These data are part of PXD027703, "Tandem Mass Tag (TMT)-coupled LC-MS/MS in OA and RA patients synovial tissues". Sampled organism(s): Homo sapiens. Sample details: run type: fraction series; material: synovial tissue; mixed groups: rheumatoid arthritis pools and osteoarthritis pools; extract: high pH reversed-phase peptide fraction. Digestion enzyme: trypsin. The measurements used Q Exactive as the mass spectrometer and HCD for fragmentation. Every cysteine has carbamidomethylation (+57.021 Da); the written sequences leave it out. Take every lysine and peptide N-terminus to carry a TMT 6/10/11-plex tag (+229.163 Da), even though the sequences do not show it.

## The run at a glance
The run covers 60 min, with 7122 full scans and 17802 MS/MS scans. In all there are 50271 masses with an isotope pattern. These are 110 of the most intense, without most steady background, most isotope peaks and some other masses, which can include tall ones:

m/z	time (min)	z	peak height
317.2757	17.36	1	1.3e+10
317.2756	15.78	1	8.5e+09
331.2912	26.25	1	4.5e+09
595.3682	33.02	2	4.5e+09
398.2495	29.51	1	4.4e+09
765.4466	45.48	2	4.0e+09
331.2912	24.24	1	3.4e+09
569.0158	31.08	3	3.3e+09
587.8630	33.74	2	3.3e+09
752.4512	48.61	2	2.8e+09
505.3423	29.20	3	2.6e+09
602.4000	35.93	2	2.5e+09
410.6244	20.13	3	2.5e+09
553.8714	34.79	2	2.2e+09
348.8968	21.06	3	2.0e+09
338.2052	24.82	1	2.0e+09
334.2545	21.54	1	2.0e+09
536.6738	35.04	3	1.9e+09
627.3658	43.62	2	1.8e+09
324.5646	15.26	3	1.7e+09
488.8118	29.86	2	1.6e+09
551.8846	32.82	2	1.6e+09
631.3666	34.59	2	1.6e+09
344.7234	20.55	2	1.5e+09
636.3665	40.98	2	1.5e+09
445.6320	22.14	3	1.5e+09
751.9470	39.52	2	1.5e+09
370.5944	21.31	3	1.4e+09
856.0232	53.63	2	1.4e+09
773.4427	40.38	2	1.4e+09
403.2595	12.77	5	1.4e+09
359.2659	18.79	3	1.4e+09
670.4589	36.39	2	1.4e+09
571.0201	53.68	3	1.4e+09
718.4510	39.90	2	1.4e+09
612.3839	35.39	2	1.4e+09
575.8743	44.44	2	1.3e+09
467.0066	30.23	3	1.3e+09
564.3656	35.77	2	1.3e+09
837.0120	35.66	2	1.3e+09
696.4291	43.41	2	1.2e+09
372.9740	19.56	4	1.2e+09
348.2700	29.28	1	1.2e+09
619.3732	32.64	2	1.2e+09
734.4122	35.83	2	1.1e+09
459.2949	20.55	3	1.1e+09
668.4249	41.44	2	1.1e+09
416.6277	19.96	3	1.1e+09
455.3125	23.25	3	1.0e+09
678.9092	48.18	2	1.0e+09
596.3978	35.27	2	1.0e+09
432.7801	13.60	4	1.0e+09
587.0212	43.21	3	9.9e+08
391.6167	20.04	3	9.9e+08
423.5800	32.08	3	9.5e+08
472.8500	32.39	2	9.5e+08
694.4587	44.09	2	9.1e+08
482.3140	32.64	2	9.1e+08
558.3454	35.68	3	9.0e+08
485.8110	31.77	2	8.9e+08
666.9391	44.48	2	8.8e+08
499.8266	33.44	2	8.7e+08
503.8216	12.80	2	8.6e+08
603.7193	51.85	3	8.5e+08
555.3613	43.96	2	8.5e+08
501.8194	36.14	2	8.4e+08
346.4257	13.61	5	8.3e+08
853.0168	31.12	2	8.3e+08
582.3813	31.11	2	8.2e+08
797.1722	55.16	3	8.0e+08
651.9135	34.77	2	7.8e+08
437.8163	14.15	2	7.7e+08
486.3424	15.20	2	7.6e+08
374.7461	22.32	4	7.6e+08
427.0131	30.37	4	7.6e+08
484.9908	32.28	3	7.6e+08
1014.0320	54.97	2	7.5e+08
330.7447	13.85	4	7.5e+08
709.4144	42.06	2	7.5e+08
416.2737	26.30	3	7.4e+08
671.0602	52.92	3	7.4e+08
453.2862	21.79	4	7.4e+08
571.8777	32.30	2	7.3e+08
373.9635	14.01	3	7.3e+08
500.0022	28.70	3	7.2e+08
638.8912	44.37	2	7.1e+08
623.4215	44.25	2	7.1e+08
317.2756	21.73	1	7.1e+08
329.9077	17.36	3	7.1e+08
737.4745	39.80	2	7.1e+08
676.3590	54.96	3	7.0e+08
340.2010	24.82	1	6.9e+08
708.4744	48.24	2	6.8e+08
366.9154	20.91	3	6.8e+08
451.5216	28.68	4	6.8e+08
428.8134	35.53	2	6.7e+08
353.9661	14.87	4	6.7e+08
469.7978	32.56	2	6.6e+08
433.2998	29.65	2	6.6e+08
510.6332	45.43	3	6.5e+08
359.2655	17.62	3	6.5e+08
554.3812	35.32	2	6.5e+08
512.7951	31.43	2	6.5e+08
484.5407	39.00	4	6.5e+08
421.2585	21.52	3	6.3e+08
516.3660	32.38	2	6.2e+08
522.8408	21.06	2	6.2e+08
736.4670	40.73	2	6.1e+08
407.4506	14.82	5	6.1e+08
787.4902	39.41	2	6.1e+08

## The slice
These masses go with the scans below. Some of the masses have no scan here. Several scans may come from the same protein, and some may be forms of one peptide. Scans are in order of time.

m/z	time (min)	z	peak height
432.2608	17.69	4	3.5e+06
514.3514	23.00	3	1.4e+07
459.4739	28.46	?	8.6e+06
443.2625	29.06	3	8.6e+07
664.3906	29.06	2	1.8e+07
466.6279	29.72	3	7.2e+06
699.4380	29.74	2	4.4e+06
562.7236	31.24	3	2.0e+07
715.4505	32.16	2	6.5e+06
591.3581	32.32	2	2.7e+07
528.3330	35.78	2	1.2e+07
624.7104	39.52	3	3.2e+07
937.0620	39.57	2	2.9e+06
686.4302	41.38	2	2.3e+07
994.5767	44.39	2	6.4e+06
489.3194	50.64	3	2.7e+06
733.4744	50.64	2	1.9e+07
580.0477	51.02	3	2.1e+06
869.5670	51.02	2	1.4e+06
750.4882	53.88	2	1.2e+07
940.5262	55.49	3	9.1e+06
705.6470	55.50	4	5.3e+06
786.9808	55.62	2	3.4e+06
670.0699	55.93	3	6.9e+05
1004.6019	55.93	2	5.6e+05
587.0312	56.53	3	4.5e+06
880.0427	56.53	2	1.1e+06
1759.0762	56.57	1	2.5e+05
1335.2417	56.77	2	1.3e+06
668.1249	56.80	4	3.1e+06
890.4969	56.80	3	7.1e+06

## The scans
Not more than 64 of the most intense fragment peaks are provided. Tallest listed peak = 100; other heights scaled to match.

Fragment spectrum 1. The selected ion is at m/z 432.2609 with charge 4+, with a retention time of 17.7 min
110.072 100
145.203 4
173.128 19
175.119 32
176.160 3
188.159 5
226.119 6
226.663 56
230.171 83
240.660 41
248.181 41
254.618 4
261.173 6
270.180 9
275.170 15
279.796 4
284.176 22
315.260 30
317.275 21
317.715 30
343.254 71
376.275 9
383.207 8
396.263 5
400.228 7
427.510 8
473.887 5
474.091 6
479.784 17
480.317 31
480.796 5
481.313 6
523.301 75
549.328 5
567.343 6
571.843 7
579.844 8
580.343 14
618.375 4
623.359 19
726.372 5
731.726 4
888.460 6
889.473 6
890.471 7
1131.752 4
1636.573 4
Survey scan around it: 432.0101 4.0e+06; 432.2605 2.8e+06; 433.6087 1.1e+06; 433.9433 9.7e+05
Proposed sequence: IHSLSSNKPQR isolated at M+1
Probability correct: 90%
Other candidates: none found
Annotation:
- 110.072: Imm-H
- 175.119: y1
- 226.119: PQ internal
- 230.171: tag ion
- 240.660: b2++
- 275.170: b3-H2O++
- 284.176: b3++
- 315.260: a1
- 343.254: b1
- 383.207: y3-NH3
- 400.228: y3
- 427.510: p-H2O++++
- 479.784: y6++
- 480.317: b2
- 523.301: y7++
- 549.328: b3-H2O
- 567.343: b3
- 579.844: y8++
- 580.343: y8++ M+1
- 623.359: y9++

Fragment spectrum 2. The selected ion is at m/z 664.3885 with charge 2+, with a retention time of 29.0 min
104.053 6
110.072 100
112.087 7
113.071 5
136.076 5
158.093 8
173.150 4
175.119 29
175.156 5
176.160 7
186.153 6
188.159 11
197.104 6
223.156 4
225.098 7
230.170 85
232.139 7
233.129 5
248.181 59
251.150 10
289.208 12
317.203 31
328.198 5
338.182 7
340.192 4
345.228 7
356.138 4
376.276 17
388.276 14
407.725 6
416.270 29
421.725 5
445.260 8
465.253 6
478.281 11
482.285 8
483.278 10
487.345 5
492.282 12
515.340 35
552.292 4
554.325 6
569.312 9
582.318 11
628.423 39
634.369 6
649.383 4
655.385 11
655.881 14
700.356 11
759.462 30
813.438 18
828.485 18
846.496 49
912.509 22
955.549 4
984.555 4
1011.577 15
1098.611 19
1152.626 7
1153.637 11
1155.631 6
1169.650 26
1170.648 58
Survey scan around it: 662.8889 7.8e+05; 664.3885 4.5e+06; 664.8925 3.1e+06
Proposed sequence: SVVLMSHLGR
Probability correct: 99%
Other candidates: none found
Annotation:
- 104.053: Imm-M
- 110.072: Imm-H
- 112.087: Imm-R-NH3
- 158.093: y1-NH3
- 175.119: y1
- 197.104: SH-CO internal
- 223.156: HL-CO internal
- 225.098: SH internal
- 230.170: tag ion
- 232.139: y2
- 251.150: HL internal
- 289.208: a1
- 317.203: b1
- 328.198: y3-NH3
- 338.182: SHL internal
- 345.228: y3
- 356.138: MSH internal
- 388.276: a2
- 416.270: b2
- 465.253: y4-NH3
- 482.285: y4
- 483.278: b7-H2O++
- 487.345: a3
- 492.282: b7++
- 515.340: b3
- 552.292: y5-NH3
- 569.312: y5
- 628.423: b4
- 655.385: p-H2O++
- 655.881: p-NH3++
- 700.356: y6
- 759.462: b5
- 813.438: y7
- 828.485: b6-H2O
- 846.496: b6
- 912.509: y8
- 1011.577: y9

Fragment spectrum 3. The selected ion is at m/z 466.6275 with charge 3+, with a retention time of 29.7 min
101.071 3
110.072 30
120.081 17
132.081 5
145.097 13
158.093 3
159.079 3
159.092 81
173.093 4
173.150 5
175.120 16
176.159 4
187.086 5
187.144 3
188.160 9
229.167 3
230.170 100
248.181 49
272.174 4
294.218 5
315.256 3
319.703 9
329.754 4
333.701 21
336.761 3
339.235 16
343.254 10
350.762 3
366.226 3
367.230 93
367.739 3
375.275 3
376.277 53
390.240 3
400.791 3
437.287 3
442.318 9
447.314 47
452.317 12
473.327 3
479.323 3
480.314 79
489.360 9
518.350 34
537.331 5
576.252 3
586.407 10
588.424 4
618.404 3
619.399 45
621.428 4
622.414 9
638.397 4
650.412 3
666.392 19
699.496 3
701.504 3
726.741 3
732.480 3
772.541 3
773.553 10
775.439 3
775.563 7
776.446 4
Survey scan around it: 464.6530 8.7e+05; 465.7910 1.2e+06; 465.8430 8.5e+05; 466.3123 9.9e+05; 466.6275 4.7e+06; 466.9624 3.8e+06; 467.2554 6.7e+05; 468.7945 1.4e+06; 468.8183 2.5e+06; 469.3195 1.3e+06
Proposed sequence: HIWITAAK
Probability correct: 99%
Other candidates: none found
Annotation:
- 110.072: Imm-H
- 145.097: TA-CO internal
- 159.092: Imm-W
- 173.093: TA internal
- 230.170: tag ion
- 333.701: b3++
- 339.235: a1
- 367.230: b1
- 376.277: y1
- 390.240: b4++
- 447.314: y2
- 452.317: a2
- 480.314: b2
- 518.350: y3
- 619.399: y4
- 638.397: a3
- 666.392: b3
- 732.480: y5

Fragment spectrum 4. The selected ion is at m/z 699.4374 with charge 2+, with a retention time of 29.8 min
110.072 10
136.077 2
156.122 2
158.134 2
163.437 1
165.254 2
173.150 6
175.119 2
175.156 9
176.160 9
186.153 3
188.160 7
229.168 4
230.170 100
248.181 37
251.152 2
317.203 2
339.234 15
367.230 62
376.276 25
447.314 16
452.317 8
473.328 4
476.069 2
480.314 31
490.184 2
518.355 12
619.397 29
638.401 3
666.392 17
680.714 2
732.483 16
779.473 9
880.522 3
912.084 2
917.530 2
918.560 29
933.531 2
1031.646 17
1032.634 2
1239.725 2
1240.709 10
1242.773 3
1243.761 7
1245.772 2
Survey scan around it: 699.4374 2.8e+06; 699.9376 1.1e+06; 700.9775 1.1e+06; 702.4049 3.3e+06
Same neutral mass as scan 3, at another charge and at about the same time. The peaks in common include that scan's b1, b2, b3, y1, y2, y3, y4 and y5.
Proposed sequence: HIWITAAK
Probability correct: 99%
Other candidates: none found
Annotation:
- 110.072: Imm-H
- 230.170: tag ion
- 339.234: a1
- 367.230: b1
- 376.276: y1
- 447.314: y2
- 452.317: a2
- 480.314: b2
- 518.355: y3
- 619.397: y4
- 638.401: a3
- 666.392: b3
- 732.483: y5
- 779.473: b4
- 880.522: b5
- 918.560: y6
- 1031.646: y7

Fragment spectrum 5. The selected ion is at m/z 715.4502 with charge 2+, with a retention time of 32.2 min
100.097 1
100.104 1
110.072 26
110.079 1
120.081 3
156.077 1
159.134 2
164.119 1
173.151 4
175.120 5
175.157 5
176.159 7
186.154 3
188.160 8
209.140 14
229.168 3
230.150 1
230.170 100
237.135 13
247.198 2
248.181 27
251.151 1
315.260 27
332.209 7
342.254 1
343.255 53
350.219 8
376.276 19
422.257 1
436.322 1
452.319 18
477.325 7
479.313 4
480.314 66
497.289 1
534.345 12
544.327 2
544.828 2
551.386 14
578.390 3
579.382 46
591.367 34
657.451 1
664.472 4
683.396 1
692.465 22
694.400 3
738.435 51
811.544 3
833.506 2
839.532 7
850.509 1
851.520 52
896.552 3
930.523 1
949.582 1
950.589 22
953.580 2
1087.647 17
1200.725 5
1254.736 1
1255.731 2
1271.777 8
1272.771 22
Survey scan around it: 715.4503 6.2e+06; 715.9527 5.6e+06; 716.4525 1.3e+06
Proposed sequence: LHVIFGGTK
Probability correct: 99%
Other candidates: none found
Annotation:
- 110.072: Imm-H
- 120.081: Imm-F
- 209.140: HV-CO internal
- 230.170: tag ion
- 237.135: HV internal
- 315.260: a1
- 343.255: b1
- 350.219: HVI internal
- 376.276: y1
- 452.319: a2
- 477.325: y2
- 480.314: b2
- 497.289: HVIF internal
- 534.345: y3
- 544.327: y8++
- 544.828: y8++ M+1
- 551.386: a3
- 579.382: b3
- 591.367: y4
- 664.472: a4
- 692.465: b4
- 738.435: y5
- 811.544: a5
- 833.506: y6-H2O
- 839.532: b5
- 851.520: y6
- 896.552: b6
- 950.589: y7
- 953.580: b7
- 1087.647: y8

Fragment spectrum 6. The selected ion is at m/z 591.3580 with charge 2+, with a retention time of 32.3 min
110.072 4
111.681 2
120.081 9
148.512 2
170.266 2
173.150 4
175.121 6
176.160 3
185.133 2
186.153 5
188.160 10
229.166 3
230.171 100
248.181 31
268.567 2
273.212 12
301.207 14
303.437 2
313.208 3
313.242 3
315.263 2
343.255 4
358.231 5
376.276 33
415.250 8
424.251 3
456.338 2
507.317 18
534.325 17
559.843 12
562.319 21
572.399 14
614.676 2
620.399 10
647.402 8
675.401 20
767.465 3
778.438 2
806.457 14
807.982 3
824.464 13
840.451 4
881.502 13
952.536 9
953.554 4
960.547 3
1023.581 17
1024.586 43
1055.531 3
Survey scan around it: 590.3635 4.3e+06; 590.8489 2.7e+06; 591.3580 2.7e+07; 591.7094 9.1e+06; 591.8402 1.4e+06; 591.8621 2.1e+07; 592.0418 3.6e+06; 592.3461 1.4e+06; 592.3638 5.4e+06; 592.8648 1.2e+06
Proposed sequence: AGGFLMK
Probability correct: 99%
Other candidates: none found
Annotation:
- 120.081: Imm-F
- 230.171: tag ion
- 273.212: a1
- 301.207: b1
- 358.231: b2
- 376.276: y1
- 415.250: b3
- 507.317: y2
- 534.325: a4
- 562.319: b4
- 620.399: y3
- 675.401: b5
- 767.465: y4
- 881.502: y6

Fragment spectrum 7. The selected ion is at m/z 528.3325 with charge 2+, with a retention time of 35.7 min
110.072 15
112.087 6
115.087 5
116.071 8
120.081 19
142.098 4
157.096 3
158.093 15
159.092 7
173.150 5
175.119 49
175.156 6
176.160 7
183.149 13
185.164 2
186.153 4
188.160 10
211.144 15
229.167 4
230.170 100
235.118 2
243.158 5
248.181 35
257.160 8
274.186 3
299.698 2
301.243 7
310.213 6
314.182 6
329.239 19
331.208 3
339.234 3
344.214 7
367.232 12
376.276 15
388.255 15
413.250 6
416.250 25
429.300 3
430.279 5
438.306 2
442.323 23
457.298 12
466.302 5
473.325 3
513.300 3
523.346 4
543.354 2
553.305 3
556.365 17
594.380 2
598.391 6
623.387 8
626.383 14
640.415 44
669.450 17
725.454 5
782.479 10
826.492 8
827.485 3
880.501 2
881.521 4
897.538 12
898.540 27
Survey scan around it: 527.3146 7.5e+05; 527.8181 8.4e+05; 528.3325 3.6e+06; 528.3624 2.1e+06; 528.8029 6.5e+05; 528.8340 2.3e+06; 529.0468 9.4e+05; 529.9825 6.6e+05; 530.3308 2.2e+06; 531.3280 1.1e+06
Proposed sequence: WPIVGVR
Probability correct: 99%
Other candidates: none found
Annotation:
- 112.087: Imm-R-NH3
- 158.093: y1-NH3
- 159.092: Imm-W
- 175.119: y1
- 230.170: tag ion
- 257.160: y2-NH3
- 274.186: y2
- 310.213: PIV internal
- 314.182: y3-NH3
- 331.208: y3
- 367.232: PIVG internal
- 388.255: a1
- 413.250: y4-NH3
- 416.250: b1
- 430.279: y4
- 466.302: PIVGV internal
- 513.300: b2
- 543.354: y5
- 598.391: a3
- 623.387: y6-NH3
- 626.383: b3
- 640.415: y6
- 725.454: b4
- 782.479: b5

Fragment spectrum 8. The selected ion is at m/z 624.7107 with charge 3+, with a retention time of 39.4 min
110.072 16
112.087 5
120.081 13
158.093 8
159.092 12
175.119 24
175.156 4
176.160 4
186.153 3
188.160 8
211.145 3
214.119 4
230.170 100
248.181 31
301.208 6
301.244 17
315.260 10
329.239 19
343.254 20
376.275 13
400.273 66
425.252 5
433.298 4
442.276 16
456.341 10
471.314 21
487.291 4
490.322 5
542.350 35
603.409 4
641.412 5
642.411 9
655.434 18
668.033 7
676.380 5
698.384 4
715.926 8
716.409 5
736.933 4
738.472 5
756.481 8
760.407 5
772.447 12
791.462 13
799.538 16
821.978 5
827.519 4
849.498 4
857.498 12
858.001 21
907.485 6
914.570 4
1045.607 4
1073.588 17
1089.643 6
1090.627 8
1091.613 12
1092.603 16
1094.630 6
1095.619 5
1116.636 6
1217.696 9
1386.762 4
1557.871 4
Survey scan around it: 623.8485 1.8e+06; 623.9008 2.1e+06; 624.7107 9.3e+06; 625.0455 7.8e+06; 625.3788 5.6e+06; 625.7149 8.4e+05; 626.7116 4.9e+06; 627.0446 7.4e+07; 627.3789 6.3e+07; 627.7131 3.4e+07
Proposed sequence: VAAALTAMDKPLGR
Probability correct: 99%
Other candidates: none found
Annotation:
- 112.087: Imm-R-NH3
- 158.093: y1-NH3
- 175.119: y1
- 211.145: PL internal
- 214.119: AAA internal
- 230.170: tag ion
- 301.244: a1
- 329.239: b1
- 400.273: b2
- 425.252: y4-NH3
- 442.276: y4
- 471.314: b3
- 542.350: b4
- 655.434: b5
- 715.926: b10++
- 736.933: y12++
- 738.472: b6-H2O
- 756.481: b6
- 772.447: y13++
- 799.538: y5
- 827.519: b7
- 849.498: b13++
- 914.570: y6
- 1045.607: y7
- 1073.588: b9
- 1116.636: y8
- 1217.696: y9

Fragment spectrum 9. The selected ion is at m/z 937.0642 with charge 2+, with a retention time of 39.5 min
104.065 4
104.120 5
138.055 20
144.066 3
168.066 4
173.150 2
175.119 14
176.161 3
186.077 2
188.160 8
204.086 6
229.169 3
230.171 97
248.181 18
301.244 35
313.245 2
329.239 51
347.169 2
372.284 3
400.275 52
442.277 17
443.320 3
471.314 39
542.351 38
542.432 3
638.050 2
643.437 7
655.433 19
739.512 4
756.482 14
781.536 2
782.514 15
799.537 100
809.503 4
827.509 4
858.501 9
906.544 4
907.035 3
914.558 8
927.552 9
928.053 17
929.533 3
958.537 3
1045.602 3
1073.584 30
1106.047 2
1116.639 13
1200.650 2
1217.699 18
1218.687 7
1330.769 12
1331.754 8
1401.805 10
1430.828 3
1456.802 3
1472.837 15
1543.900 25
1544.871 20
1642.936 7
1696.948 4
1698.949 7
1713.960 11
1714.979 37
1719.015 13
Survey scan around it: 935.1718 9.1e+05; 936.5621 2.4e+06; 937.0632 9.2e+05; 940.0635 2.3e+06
Proposed sequence: VAAALTAMDKPLGR isolated at M+1
Probability correct: 99%
Other candidates: none found
Annotation:
- 175.119: y1
- 230.171: tag ion
- 301.244: a1
- 329.239: b1
- 372.284: a2
- 400.275: b2
- 442.277: y4
- 443.320: a3
- 471.314: b3
- 542.351: b4
- 655.433: b5
- 756.482: b6
- 782.514: y5-NH3
- 799.537: y5
- 809.503: b7-H2O
- 827.509: b7
- 914.558: y6
- 927.552: p-H2O++
- 928.053: p-NH3++
- 1045.602: y7
- 1073.584: b9
- 1116.639: y8
- 1200.650: y9-NH3
- 1217.699: y9
- 1330.769: y10
- 1401.805: y11
- 1430.828: b10
- 1472.837: y12
- 1543.900: y13

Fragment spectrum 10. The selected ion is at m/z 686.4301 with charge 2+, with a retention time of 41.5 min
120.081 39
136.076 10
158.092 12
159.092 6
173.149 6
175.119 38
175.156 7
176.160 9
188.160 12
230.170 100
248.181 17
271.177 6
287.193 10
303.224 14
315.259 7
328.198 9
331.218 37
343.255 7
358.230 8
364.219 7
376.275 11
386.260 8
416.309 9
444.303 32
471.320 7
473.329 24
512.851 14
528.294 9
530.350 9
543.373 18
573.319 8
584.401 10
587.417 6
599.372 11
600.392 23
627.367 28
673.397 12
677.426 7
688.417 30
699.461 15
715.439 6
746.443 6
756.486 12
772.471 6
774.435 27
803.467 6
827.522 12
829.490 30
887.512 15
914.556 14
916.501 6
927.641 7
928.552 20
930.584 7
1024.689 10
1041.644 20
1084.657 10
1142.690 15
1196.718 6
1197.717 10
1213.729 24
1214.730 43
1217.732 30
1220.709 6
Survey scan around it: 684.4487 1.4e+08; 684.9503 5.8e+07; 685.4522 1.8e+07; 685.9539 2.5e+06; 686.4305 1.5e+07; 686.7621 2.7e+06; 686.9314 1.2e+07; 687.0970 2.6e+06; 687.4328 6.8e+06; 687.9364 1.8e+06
Proposed sequence: TLVGVGASLGLR
Probability correct: 99%
Other candidates: none found
Annotation:
- 158.092: y1-NH3
- 175.119: y1
- 230.170: tag ion
- 271.177: y2-NH3
- 303.224: a1
- 328.198: y3-NH3
- 331.218: b1
- 416.309: a2
- 444.303: b2
- 543.373: b3
- 600.392: b4
- 673.397: y7
- 677.426: p-H2O++
- 699.461: b5
- 756.486: b6
- 772.471: y8
- 827.522: b7
- 829.490: y9
- 914.556: b8
- 928.552: y10
- 1041.644: y11
- 1084.657: b10

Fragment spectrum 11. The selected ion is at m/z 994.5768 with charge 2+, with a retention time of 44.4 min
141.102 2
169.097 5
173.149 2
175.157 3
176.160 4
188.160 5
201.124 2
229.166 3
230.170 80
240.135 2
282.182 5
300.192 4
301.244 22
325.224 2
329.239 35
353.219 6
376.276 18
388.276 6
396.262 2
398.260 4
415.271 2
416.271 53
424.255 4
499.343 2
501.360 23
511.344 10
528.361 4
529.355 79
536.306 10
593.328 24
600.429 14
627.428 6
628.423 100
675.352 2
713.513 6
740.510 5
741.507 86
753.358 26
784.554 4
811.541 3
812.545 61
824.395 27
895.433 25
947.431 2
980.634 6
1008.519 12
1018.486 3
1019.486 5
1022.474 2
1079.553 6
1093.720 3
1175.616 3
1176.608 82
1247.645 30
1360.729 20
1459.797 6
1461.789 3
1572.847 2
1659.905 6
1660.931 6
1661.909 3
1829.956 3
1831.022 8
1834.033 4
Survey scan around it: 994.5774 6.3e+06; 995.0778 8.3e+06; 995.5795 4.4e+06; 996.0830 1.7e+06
Proposed sequence: VSLVLAPALAACGCK
Probability correct: 99%
Other candidates: none found
Annotation:
- 141.102: AP-CO internal
- 169.097: AP internal
- 201.124: SL internal
- 230.170: tag ion
- 240.135: APA internal
- 282.182: LAP internal
- 300.192: SLV internal
- 301.244: a1
- 329.239: b1
- 353.219: LAPA internal
- 376.276: y1
- 388.276: a2
- 398.260: b2-H2O
- 416.271: b2
- 424.255: PALAA internal
- 501.360: a3
- 511.344: b3-H2O
- 529.355: b3
- 536.306: y2
- 593.328: y3
- 600.429: a4
- 628.423: b4
- 713.513: a5
- 741.507: b5
- 753.358: y4
- 784.554: a6
- 812.545: b6
- 824.395: y5
- 895.433: y6
- 980.634: b8
- 1008.519: y7
- 1079.553: y8
- 1093.720: b9
- 1176.608: y9
- 1247.645: y10
- 1360.729: y11
- 1459.797: y12
- 1659.905: y14

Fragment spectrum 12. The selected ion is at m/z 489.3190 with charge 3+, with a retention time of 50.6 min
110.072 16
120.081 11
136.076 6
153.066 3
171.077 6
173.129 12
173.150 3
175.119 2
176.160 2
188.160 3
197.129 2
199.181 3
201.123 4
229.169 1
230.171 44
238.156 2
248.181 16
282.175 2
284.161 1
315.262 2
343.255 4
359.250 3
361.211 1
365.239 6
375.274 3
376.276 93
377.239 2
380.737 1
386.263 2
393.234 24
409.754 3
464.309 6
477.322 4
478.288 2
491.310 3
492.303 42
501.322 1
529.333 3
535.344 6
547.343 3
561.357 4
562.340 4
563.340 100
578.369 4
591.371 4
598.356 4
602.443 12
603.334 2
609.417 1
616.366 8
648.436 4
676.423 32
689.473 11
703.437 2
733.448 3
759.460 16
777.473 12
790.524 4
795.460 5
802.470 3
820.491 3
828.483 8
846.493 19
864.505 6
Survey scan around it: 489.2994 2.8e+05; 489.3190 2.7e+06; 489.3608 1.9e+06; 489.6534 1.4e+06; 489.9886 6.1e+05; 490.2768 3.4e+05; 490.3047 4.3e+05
Proposed sequence: YVALTSLLK
Probability correct: 99%
Other candidates: none found
Annotation:
- 136.076: Imm-Y
- 173.129: SL-CO internal
- 201.123: SL internal
- 230.171: tag ion
- 359.250: y1-NH3
- 365.239: a1
- 376.276: y1
- 393.234: b1
- 464.309: a2
- 492.303: b2
- 535.344: a3
- 563.340: b3
- 602.443: y3
- 676.423: b4
- 689.473: y4
- 759.460: b5-H2O
- 777.473: b5
- 790.524: y5
- 846.493: b6-H2O
- 864.505: b6

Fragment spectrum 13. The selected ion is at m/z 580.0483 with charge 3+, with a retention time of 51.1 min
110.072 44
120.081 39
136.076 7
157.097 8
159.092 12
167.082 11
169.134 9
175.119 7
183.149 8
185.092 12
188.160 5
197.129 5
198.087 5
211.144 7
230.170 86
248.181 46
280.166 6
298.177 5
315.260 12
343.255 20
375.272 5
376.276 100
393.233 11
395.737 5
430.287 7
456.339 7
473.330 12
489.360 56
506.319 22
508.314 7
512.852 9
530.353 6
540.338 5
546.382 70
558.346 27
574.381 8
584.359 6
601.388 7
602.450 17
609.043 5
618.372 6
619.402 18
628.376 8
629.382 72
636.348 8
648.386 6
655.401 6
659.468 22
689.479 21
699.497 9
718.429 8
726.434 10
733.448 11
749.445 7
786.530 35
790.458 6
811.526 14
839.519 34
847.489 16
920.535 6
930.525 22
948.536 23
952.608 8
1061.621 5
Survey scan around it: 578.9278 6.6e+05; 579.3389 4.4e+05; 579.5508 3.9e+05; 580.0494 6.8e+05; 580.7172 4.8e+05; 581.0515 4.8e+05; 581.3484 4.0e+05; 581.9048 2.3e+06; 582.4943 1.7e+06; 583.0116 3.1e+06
Proposed sequence: LSQAPLLPSLLK
Probability correct: 99%
Other candidates: none found
Annotation:
- 157.097: PS-CO internal
- 167.082: PS-H2O internal
- 183.149: PL-CO internal
- 185.092: PS internal
- 211.144: PL internal
- 230.170: tag ion
- 280.166: LPS-H2O internal
- 298.177: LPS internal
- 315.260: a1
- 343.255: b1
- 376.276: y1
- 430.287: b2
- 489.360: y2
- 508.314: PLLPS internal
- 530.353: a3
- 540.338: b3-H2O
- 558.346: b3
- 601.388: a4
- 602.450: y3
- 629.382: b4
- 689.479: y4
- 726.434: b5
- 786.530: y5
- 811.526: a6
- 839.519: b6
- 952.608: b7

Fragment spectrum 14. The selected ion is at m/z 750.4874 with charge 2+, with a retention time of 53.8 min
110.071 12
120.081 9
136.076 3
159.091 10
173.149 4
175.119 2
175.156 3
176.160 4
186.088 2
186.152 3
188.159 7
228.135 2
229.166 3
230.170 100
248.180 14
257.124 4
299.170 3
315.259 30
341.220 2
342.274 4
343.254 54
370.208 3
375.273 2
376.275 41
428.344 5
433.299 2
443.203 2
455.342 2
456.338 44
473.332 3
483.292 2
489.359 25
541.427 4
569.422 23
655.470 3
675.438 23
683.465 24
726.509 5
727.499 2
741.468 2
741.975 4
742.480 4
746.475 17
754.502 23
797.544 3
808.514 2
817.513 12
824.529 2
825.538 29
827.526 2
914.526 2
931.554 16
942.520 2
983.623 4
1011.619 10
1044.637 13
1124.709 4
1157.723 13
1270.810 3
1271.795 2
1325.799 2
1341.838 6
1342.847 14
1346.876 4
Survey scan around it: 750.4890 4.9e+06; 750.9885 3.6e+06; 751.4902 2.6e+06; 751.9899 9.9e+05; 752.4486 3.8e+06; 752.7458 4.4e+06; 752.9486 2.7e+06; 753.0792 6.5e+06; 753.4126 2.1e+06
Proposed sequence: ILLNAAWLK
Probability correct: 99%
Other candidates: none found
Annotation:
- 159.091: Imm-W
- 186.088: NA internal
- 228.135: LN internal
- 230.170: tag ion
- 257.124: NAA internal
- 299.170: LNA internal
- 315.259: a1
- 341.220: LLN internal
- 343.254: b1
- 370.208: LNAA internal
- 376.275: y1
- 428.344: a2
- 443.203: NAAW internal
- 456.338: b2
- 489.359: y2
- 541.427: a3
- 569.422: b3
- 655.470: a4
- 675.438: y3
- 683.465: b4
- 726.509: a5
- 741.975: p-NH3++
- 742.480: p-NH3++ M+1
- 746.475: y4
- 754.502: b5
- 797.544: a6
- 808.514: b6-NH3
- 817.513: y5
- 825.538: b6
- 914.526: y6-NH3
- 931.554: y6
- 983.623: a7
- 1011.619: b7
- 1044.637: y7
- 1124.709: b8
- 1157.723: y8

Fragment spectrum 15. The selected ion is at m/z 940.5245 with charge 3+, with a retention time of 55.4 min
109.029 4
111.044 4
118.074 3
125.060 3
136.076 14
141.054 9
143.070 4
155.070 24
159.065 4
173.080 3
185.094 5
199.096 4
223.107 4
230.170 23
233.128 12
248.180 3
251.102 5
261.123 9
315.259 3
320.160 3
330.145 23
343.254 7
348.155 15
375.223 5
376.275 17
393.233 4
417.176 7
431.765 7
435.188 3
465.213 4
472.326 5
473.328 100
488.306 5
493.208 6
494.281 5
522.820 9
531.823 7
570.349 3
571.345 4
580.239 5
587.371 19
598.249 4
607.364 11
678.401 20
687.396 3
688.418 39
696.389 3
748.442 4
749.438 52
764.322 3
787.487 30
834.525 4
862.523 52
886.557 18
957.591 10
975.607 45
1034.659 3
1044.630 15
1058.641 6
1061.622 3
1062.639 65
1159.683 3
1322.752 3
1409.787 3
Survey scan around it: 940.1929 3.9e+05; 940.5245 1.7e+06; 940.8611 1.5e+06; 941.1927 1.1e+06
Proposed sequence: YTIAALLSPYSYSTTAVVTNPK isolated at M+1
Probability correct: 99%
Other candidates: none found
Annotation:
- 136.076: Imm-Y
- 185.094: SP internal
- 223.107: YS-CO internal
- 230.170: tag ion
- 233.128: PY-CO internal
- 251.102: YS internal
- 261.123: PY internal
- 330.145: SPY-H2O internal
- 348.155: SPY internal
- 376.275: y1
- 393.233: b1
- 435.188: SPYS internal
- 473.328: y2
- 494.281: b2
- 570.349: y3-NH3
- 571.345: y9-H2O++
- 587.371: y3
- 598.249: PYSYS internal
- 607.364: b3
- 678.401: b4
- 688.418: y4
- 696.389: y11-H2O++
- 749.438: b5
- 787.487: y5
- 834.525: a6
- 862.523: b6
- 886.557: y6
- 957.591: y7
- 975.607: b7
- 1044.630: b8-H2O
- 1058.641: y8
- 1062.639: b8
- 1159.683: b9
- 1322.752: b10
- 1409.787: b11

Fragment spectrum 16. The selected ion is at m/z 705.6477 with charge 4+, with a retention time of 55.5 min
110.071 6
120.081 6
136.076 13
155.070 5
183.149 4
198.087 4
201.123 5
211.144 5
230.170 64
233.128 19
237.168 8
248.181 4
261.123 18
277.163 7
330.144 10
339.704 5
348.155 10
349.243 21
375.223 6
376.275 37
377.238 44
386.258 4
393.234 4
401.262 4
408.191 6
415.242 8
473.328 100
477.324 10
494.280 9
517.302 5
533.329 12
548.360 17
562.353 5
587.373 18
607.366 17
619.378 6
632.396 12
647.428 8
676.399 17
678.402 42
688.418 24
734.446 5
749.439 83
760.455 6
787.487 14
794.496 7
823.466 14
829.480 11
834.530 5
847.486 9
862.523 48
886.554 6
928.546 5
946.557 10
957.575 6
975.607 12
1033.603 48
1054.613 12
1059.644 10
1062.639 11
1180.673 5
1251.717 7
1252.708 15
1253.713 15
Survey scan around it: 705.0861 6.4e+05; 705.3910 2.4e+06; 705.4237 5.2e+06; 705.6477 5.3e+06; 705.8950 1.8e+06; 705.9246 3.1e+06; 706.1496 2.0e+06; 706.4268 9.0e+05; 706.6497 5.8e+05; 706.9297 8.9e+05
Proposed sequence: YTIAALLSPYSYSTTAVVTNPK isolated at M+1
Probability correct: 99%
Other candidates: none found
Annotation:
- 136.076: Imm-Y
- 201.123: LS internal
- 230.170: tag ion
- 233.128: PY-CO internal
- 237.168: y2++
- 261.123: PY internal
- 330.144: SPY-H2O internal
- 348.155: SPY internal
- 376.275: y1
- 393.234: b1
- 473.328: y2
- 494.280: b2
- 587.373: y3
- 607.366: b3
- 678.402: b4
- 688.418: y4
- 749.439: b5
- 787.487: y5
- 834.530: a6
- 862.523: b6
- 886.554: y6
- 975.607: b7
- 1062.639: b8

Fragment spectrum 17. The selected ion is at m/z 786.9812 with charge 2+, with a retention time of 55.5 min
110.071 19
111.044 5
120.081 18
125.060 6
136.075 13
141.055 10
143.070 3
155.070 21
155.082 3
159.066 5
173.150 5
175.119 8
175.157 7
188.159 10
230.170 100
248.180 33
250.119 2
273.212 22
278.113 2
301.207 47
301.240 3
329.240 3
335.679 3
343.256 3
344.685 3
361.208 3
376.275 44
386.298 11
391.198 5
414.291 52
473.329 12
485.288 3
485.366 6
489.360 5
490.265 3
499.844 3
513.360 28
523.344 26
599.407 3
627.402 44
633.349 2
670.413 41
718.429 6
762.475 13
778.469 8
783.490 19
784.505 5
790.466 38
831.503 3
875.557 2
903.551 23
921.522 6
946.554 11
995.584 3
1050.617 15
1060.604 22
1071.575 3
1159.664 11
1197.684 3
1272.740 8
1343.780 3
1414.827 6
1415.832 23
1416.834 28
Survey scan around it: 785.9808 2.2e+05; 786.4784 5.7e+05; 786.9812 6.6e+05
Proposed sequence: AIVGHVDLYK
Probability correct: 50%
Other candidates: something else (50%)
Annotation:
- 110.071: Imm-H
- 136.075: Imm-Y
- 230.170: tag ion
- 273.212: a1
- 301.207: b1
- 376.275: y1
- 386.298: a2
- 414.291: b2
- 485.366: a3
- 513.360: b3
- 778.469: p-NH3++
- 1060.604: y7
- 1159.664: y8
- 1197.684: b9

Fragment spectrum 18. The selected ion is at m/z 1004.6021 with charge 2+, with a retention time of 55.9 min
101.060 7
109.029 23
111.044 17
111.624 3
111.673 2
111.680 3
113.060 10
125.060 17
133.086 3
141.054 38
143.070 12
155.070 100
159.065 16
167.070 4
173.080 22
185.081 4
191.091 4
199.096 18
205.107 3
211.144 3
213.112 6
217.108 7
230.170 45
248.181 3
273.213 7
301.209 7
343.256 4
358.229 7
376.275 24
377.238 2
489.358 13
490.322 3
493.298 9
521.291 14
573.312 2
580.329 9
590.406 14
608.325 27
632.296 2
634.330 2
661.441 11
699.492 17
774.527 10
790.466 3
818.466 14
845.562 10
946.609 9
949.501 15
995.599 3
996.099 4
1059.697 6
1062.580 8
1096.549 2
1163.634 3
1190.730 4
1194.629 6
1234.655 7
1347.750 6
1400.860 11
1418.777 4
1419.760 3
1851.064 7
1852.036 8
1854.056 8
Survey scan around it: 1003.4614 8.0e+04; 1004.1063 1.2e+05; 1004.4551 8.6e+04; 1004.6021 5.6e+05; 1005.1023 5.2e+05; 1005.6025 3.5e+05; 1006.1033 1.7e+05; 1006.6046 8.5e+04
Proposed sequence: AGYSPIMLTALATLK
Probability correct: 99%
Other candidates: none found
Annotation:
- 230.170: tag ion
- 273.213: a1
- 301.209: b1
- 358.229: b2
- 376.275: y1
- 489.358: y2
- 493.298: a3
- 521.291: b3
- 580.329: a4
- 590.406: y3
- 608.325: b4
- 661.441: y4
- 774.527: y5
- 790.466: a6
- 818.466: b6
- 845.562: y6
- 946.609: y7
- 949.501: b7
- 995.599: p-H2O++
- 996.099: p-NH3++
- 1059.697: y8
- 1062.580: b8
- 1163.634: b9
- 1190.730: y9
- 1234.655: b10
- 1347.750: b11
- 1400.860: y11
- 1418.777: b12

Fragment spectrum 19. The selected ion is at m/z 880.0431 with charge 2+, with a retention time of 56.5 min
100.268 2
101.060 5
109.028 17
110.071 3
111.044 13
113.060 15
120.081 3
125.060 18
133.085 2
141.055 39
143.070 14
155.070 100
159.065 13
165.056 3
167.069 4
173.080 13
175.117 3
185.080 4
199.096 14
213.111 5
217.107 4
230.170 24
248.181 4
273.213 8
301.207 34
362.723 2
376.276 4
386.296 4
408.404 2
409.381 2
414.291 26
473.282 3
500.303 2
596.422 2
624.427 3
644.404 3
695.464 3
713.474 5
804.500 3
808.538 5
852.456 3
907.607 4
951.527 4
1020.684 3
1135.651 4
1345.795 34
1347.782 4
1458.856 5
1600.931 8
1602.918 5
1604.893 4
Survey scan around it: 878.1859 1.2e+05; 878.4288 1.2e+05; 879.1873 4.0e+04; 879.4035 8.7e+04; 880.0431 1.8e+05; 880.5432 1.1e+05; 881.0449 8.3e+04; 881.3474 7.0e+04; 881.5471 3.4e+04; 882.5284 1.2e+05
Proposed sequence: ALPLALVLHELGAGR
Probability correct: 99%
Other candidates: none found
Annotation:
- 110.071: Imm-H
- 175.117: y1
- 230.170: tag ion
- 273.213: a1
- 301.207: b1
- 386.296: a2
- 414.291: b2
- 473.282: y5
- 624.427: b4
- 695.464: b5
- 808.538: b6
- 852.456: y8
- 907.607: b7
- 951.527: y9
- 1020.684: b8
- 1135.651: y11
- 1345.795: y13
- 1458.856: y14

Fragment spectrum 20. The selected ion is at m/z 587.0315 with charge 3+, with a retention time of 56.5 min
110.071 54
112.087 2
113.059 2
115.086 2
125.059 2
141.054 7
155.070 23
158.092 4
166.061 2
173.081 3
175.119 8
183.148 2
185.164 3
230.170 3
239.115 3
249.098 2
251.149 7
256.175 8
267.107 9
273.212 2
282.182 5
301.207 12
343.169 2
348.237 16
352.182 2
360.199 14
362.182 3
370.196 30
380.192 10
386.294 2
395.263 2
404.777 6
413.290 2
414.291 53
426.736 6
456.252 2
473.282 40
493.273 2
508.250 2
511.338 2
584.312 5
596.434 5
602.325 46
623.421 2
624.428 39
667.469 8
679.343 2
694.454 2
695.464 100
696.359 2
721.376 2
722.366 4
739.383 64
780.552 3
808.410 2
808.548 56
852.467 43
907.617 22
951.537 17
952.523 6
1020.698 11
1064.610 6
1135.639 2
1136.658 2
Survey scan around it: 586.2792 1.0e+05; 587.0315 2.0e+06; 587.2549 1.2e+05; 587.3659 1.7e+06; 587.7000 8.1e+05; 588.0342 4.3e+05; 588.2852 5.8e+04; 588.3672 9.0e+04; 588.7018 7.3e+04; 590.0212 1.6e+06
Same neutral mass as scan 19, in a different charge state and at about the same time. Shared peaks include that scan's b5, b6, b7, b8, y1, y5, y8 and y9.
Proposed sequence: ALPLALVLHELGAGR
Probability correct: 99%
Other candidates: none found
Annotation:
- 110.071: Imm-H
- 112.087: Imm-R-NH3
- 158.092: y1-NH3
- 175.119: y1
- 230.170: tag ion
- 239.115: HE-CO internal
- 249.098: HE-H2O internal
- 251.149: LH internal
- 267.107: HE internal
- 273.212: a1
- 282.182: PLA internal
- 301.207: b1
- 343.169: y4-NH3
- 360.199: y4
- 362.182: LHE-H2O internal
- 370.196: y7++
- 380.192: LHE internal
- 386.294: a2
- 395.263: LPLA internal
- 414.291: b2
- 426.736: y8++
- 456.252: y5-NH3
- 473.282: y5
- 493.273: LHEL internal
- 511.338: b3
- 584.312: y6-H2O
- 596.434: a4
- 602.325: y6
- 624.428: b4
- 667.469: a5
- 695.464: b5
- 721.376: y7-H2O
- 739.383: y7
- 780.552: a6
- 808.548: b6
- 852.467: y8
- 907.617: b7
- 951.537: y9
- 1020.698: b8
- 1064.610: y10

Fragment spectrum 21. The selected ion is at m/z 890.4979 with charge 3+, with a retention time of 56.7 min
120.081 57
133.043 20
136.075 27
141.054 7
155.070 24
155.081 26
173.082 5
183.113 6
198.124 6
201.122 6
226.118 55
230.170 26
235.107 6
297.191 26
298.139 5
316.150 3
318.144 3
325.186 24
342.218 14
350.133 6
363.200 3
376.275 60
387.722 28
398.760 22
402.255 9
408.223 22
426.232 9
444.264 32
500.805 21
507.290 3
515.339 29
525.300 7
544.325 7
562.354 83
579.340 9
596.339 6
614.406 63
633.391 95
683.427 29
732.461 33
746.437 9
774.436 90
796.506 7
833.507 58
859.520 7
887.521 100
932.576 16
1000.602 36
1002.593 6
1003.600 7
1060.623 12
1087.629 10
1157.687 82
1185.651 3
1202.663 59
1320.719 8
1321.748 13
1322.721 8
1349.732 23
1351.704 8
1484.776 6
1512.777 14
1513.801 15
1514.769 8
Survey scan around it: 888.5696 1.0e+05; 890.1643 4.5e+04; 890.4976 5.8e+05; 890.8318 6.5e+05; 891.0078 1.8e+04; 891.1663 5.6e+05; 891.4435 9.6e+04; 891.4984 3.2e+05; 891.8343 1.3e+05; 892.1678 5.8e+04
Proposed sequence: ATLVCLISDFYPGAVTVAWK
Probability correct: 99%
Other candidates: none found
Annotation:
- 120.081: Imm-F
- 133.043: Imm-C(cam)
- 136.075: Imm-Y
- 155.081: PG internal
- 183.113: IS-H2O internal
- 201.122: IS internal
- 226.118: PGA internal
- 230.170: tag ion
- 298.139: ISD-H2O internal
- 316.150: ISD internal
- 318.144: YPG internal
- 325.186: PGAV internal
- 350.133: SDF internal
- 376.275: y1
- 402.255: b2
- 426.232: PGAVT internal
- 515.339: b3
- 525.300: PGAVTV internal
- 562.354: y2
- 614.406: b4
- 633.391: y3
- 732.461: y4
- 746.437: a5
- 774.436: b5
- 833.507: y5
- 859.520: a6
- 887.521: b6
- 932.576: y6
- 1000.602: b7
- 1060.623: y8
- 1087.629: b8
- 1157.687: y9
- 1202.663: b9
- 1349.732: b10

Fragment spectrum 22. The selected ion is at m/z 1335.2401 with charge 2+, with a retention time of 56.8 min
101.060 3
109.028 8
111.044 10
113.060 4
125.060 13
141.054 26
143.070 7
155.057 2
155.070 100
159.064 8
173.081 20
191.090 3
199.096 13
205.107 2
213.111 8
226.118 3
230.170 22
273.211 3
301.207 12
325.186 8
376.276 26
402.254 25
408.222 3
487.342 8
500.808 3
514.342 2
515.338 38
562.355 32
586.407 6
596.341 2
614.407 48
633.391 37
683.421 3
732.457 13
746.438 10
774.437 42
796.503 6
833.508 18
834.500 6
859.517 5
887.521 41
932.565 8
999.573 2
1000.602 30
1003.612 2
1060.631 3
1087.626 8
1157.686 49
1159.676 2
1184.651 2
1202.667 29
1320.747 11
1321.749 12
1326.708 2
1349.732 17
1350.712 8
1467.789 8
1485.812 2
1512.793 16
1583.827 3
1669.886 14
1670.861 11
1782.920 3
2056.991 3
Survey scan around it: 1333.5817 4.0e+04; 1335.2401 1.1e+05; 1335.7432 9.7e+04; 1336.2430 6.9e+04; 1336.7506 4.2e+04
Same neutral mass as scan 21, at another charge and at about the same time. Shared peaks include scan 21's b10, y1, y2, y3, y4, y5, y8 and y9.
Proposed sequence: ATLVCLISDFYPGAVTVAWK
Probability correct: 99%
Other candidates: none found
Annotation:
- 226.118: PGA internal
- 230.170: tag ion
- 273.211: a1
- 301.207: b1
- 325.186: PGAV internal
- 376.276: y1
- 402.254: b2
- 487.342: a3
- 515.338: b3
- 562.355: y2
- 586.407: a4
- 614.407: b4
- 633.391: y3
- 732.457: y4
- 746.438: a5
- 774.437: b5
- 833.508: y5
- 887.521: b6
- 1000.602: b7
- 1003.612: y7
- 1060.631: y8
- 1157.686: y9
- 1184.651: b9-H2O
- 1202.667: b9
- 1320.747: y10
- 1321.749: y10 M+1
- 1349.732: b10
- 1512.793: b11
- 1669.886: y13

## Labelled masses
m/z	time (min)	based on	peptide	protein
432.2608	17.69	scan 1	IHSLSSNKPQR isolated at M+1	-
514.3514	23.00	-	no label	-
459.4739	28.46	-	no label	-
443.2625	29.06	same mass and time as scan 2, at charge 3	SVVLMSHLGR	PGK1
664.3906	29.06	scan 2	SVVLMSHLGR	PGK1
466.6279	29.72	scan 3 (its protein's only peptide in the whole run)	HIWITAAK	PRPF6 (rests on one peptide)
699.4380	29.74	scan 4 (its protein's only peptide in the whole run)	HIWITAAK	PRPF6 (rests on one peptide)
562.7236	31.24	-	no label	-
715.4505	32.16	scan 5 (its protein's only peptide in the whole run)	LHVIFGGTK	ATP13A1 (rests on one peptide)
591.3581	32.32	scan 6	AGGFLMK	PGK1
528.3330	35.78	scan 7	WPIVGVR	GPD2
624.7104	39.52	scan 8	VAAALTAMDKPLGR	TYMP
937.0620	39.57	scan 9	VAAALTAMDKPLGR isolated at M+1	TYMP
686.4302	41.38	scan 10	TLVGVGASLGLR	TYMP
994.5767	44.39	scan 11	VSLVLAPALAACGCK	TYMP
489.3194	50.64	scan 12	YVALTSLLK	AP1G1
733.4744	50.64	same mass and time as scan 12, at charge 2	YVALTSLLK	AP1G1
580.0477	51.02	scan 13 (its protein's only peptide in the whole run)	LSQAPLLPSLLK	TSC1 (rests on one peptide)
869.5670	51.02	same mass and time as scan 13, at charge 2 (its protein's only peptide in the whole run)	LSQAPLLPSLLK	TSC1 (rests on one peptide)
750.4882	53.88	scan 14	ILLNAAWLK	NPEPPS
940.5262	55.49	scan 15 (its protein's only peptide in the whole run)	YTIAALLSPYSYSTTAVVTNPK isolated at M+1	TTR (rests on one peptide)
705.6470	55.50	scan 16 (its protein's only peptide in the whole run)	YTIAALLSPYSYSTTAVVTNPK isolated at M+1	TTR (rests on one peptide)
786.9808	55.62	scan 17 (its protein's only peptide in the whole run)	AIVGHVDLYK (uncertain)	SLC25A14, if the peptide is right (rests on one peptide)
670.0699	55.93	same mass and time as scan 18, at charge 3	AGYSPIMLTALATLK	KANK2
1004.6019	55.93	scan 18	AGYSPIMLTALATLK	KANK2
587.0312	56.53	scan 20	ALPLALVLHELGAGR	TYMP
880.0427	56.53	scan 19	ALPLALVLHELGAGR	TYMP
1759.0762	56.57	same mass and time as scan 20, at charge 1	ALPLALVLHELGAGR	TYMP
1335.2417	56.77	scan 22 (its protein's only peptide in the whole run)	ATLVCLISDFYPGAVTVAWK	Immunoglobulin lambda-1 light chain (P0DOX8) (or a close relative) (rests on one peptide)
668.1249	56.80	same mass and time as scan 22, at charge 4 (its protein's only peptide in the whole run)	ATLVCLISDFYPGAVTVAWK	Immunoglobulin lambda-1 light chain (P0DOX8) (or a close relative) (rests on one peptide)
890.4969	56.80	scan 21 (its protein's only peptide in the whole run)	ATLVCLISDFYPGAVTVAWK	Immunoglobulin lambda-1 light chain (P0DOX8) (or a close relative) (rests on one peptide)

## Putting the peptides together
- Scans 2 and 6: 2 peptides of Phosphoglycerate kinase 1 (PGK1, P00558). These scans cover residues 57-66 and 185-191 of its 417 residues.
- Scans 8, 9, 10, 11, 19 and 20: 4 peptides of Thymidine phosphorylase (TYMP, P19971). These scans cover residues 125-139, 254-279 and 394-408 of its 482 residues.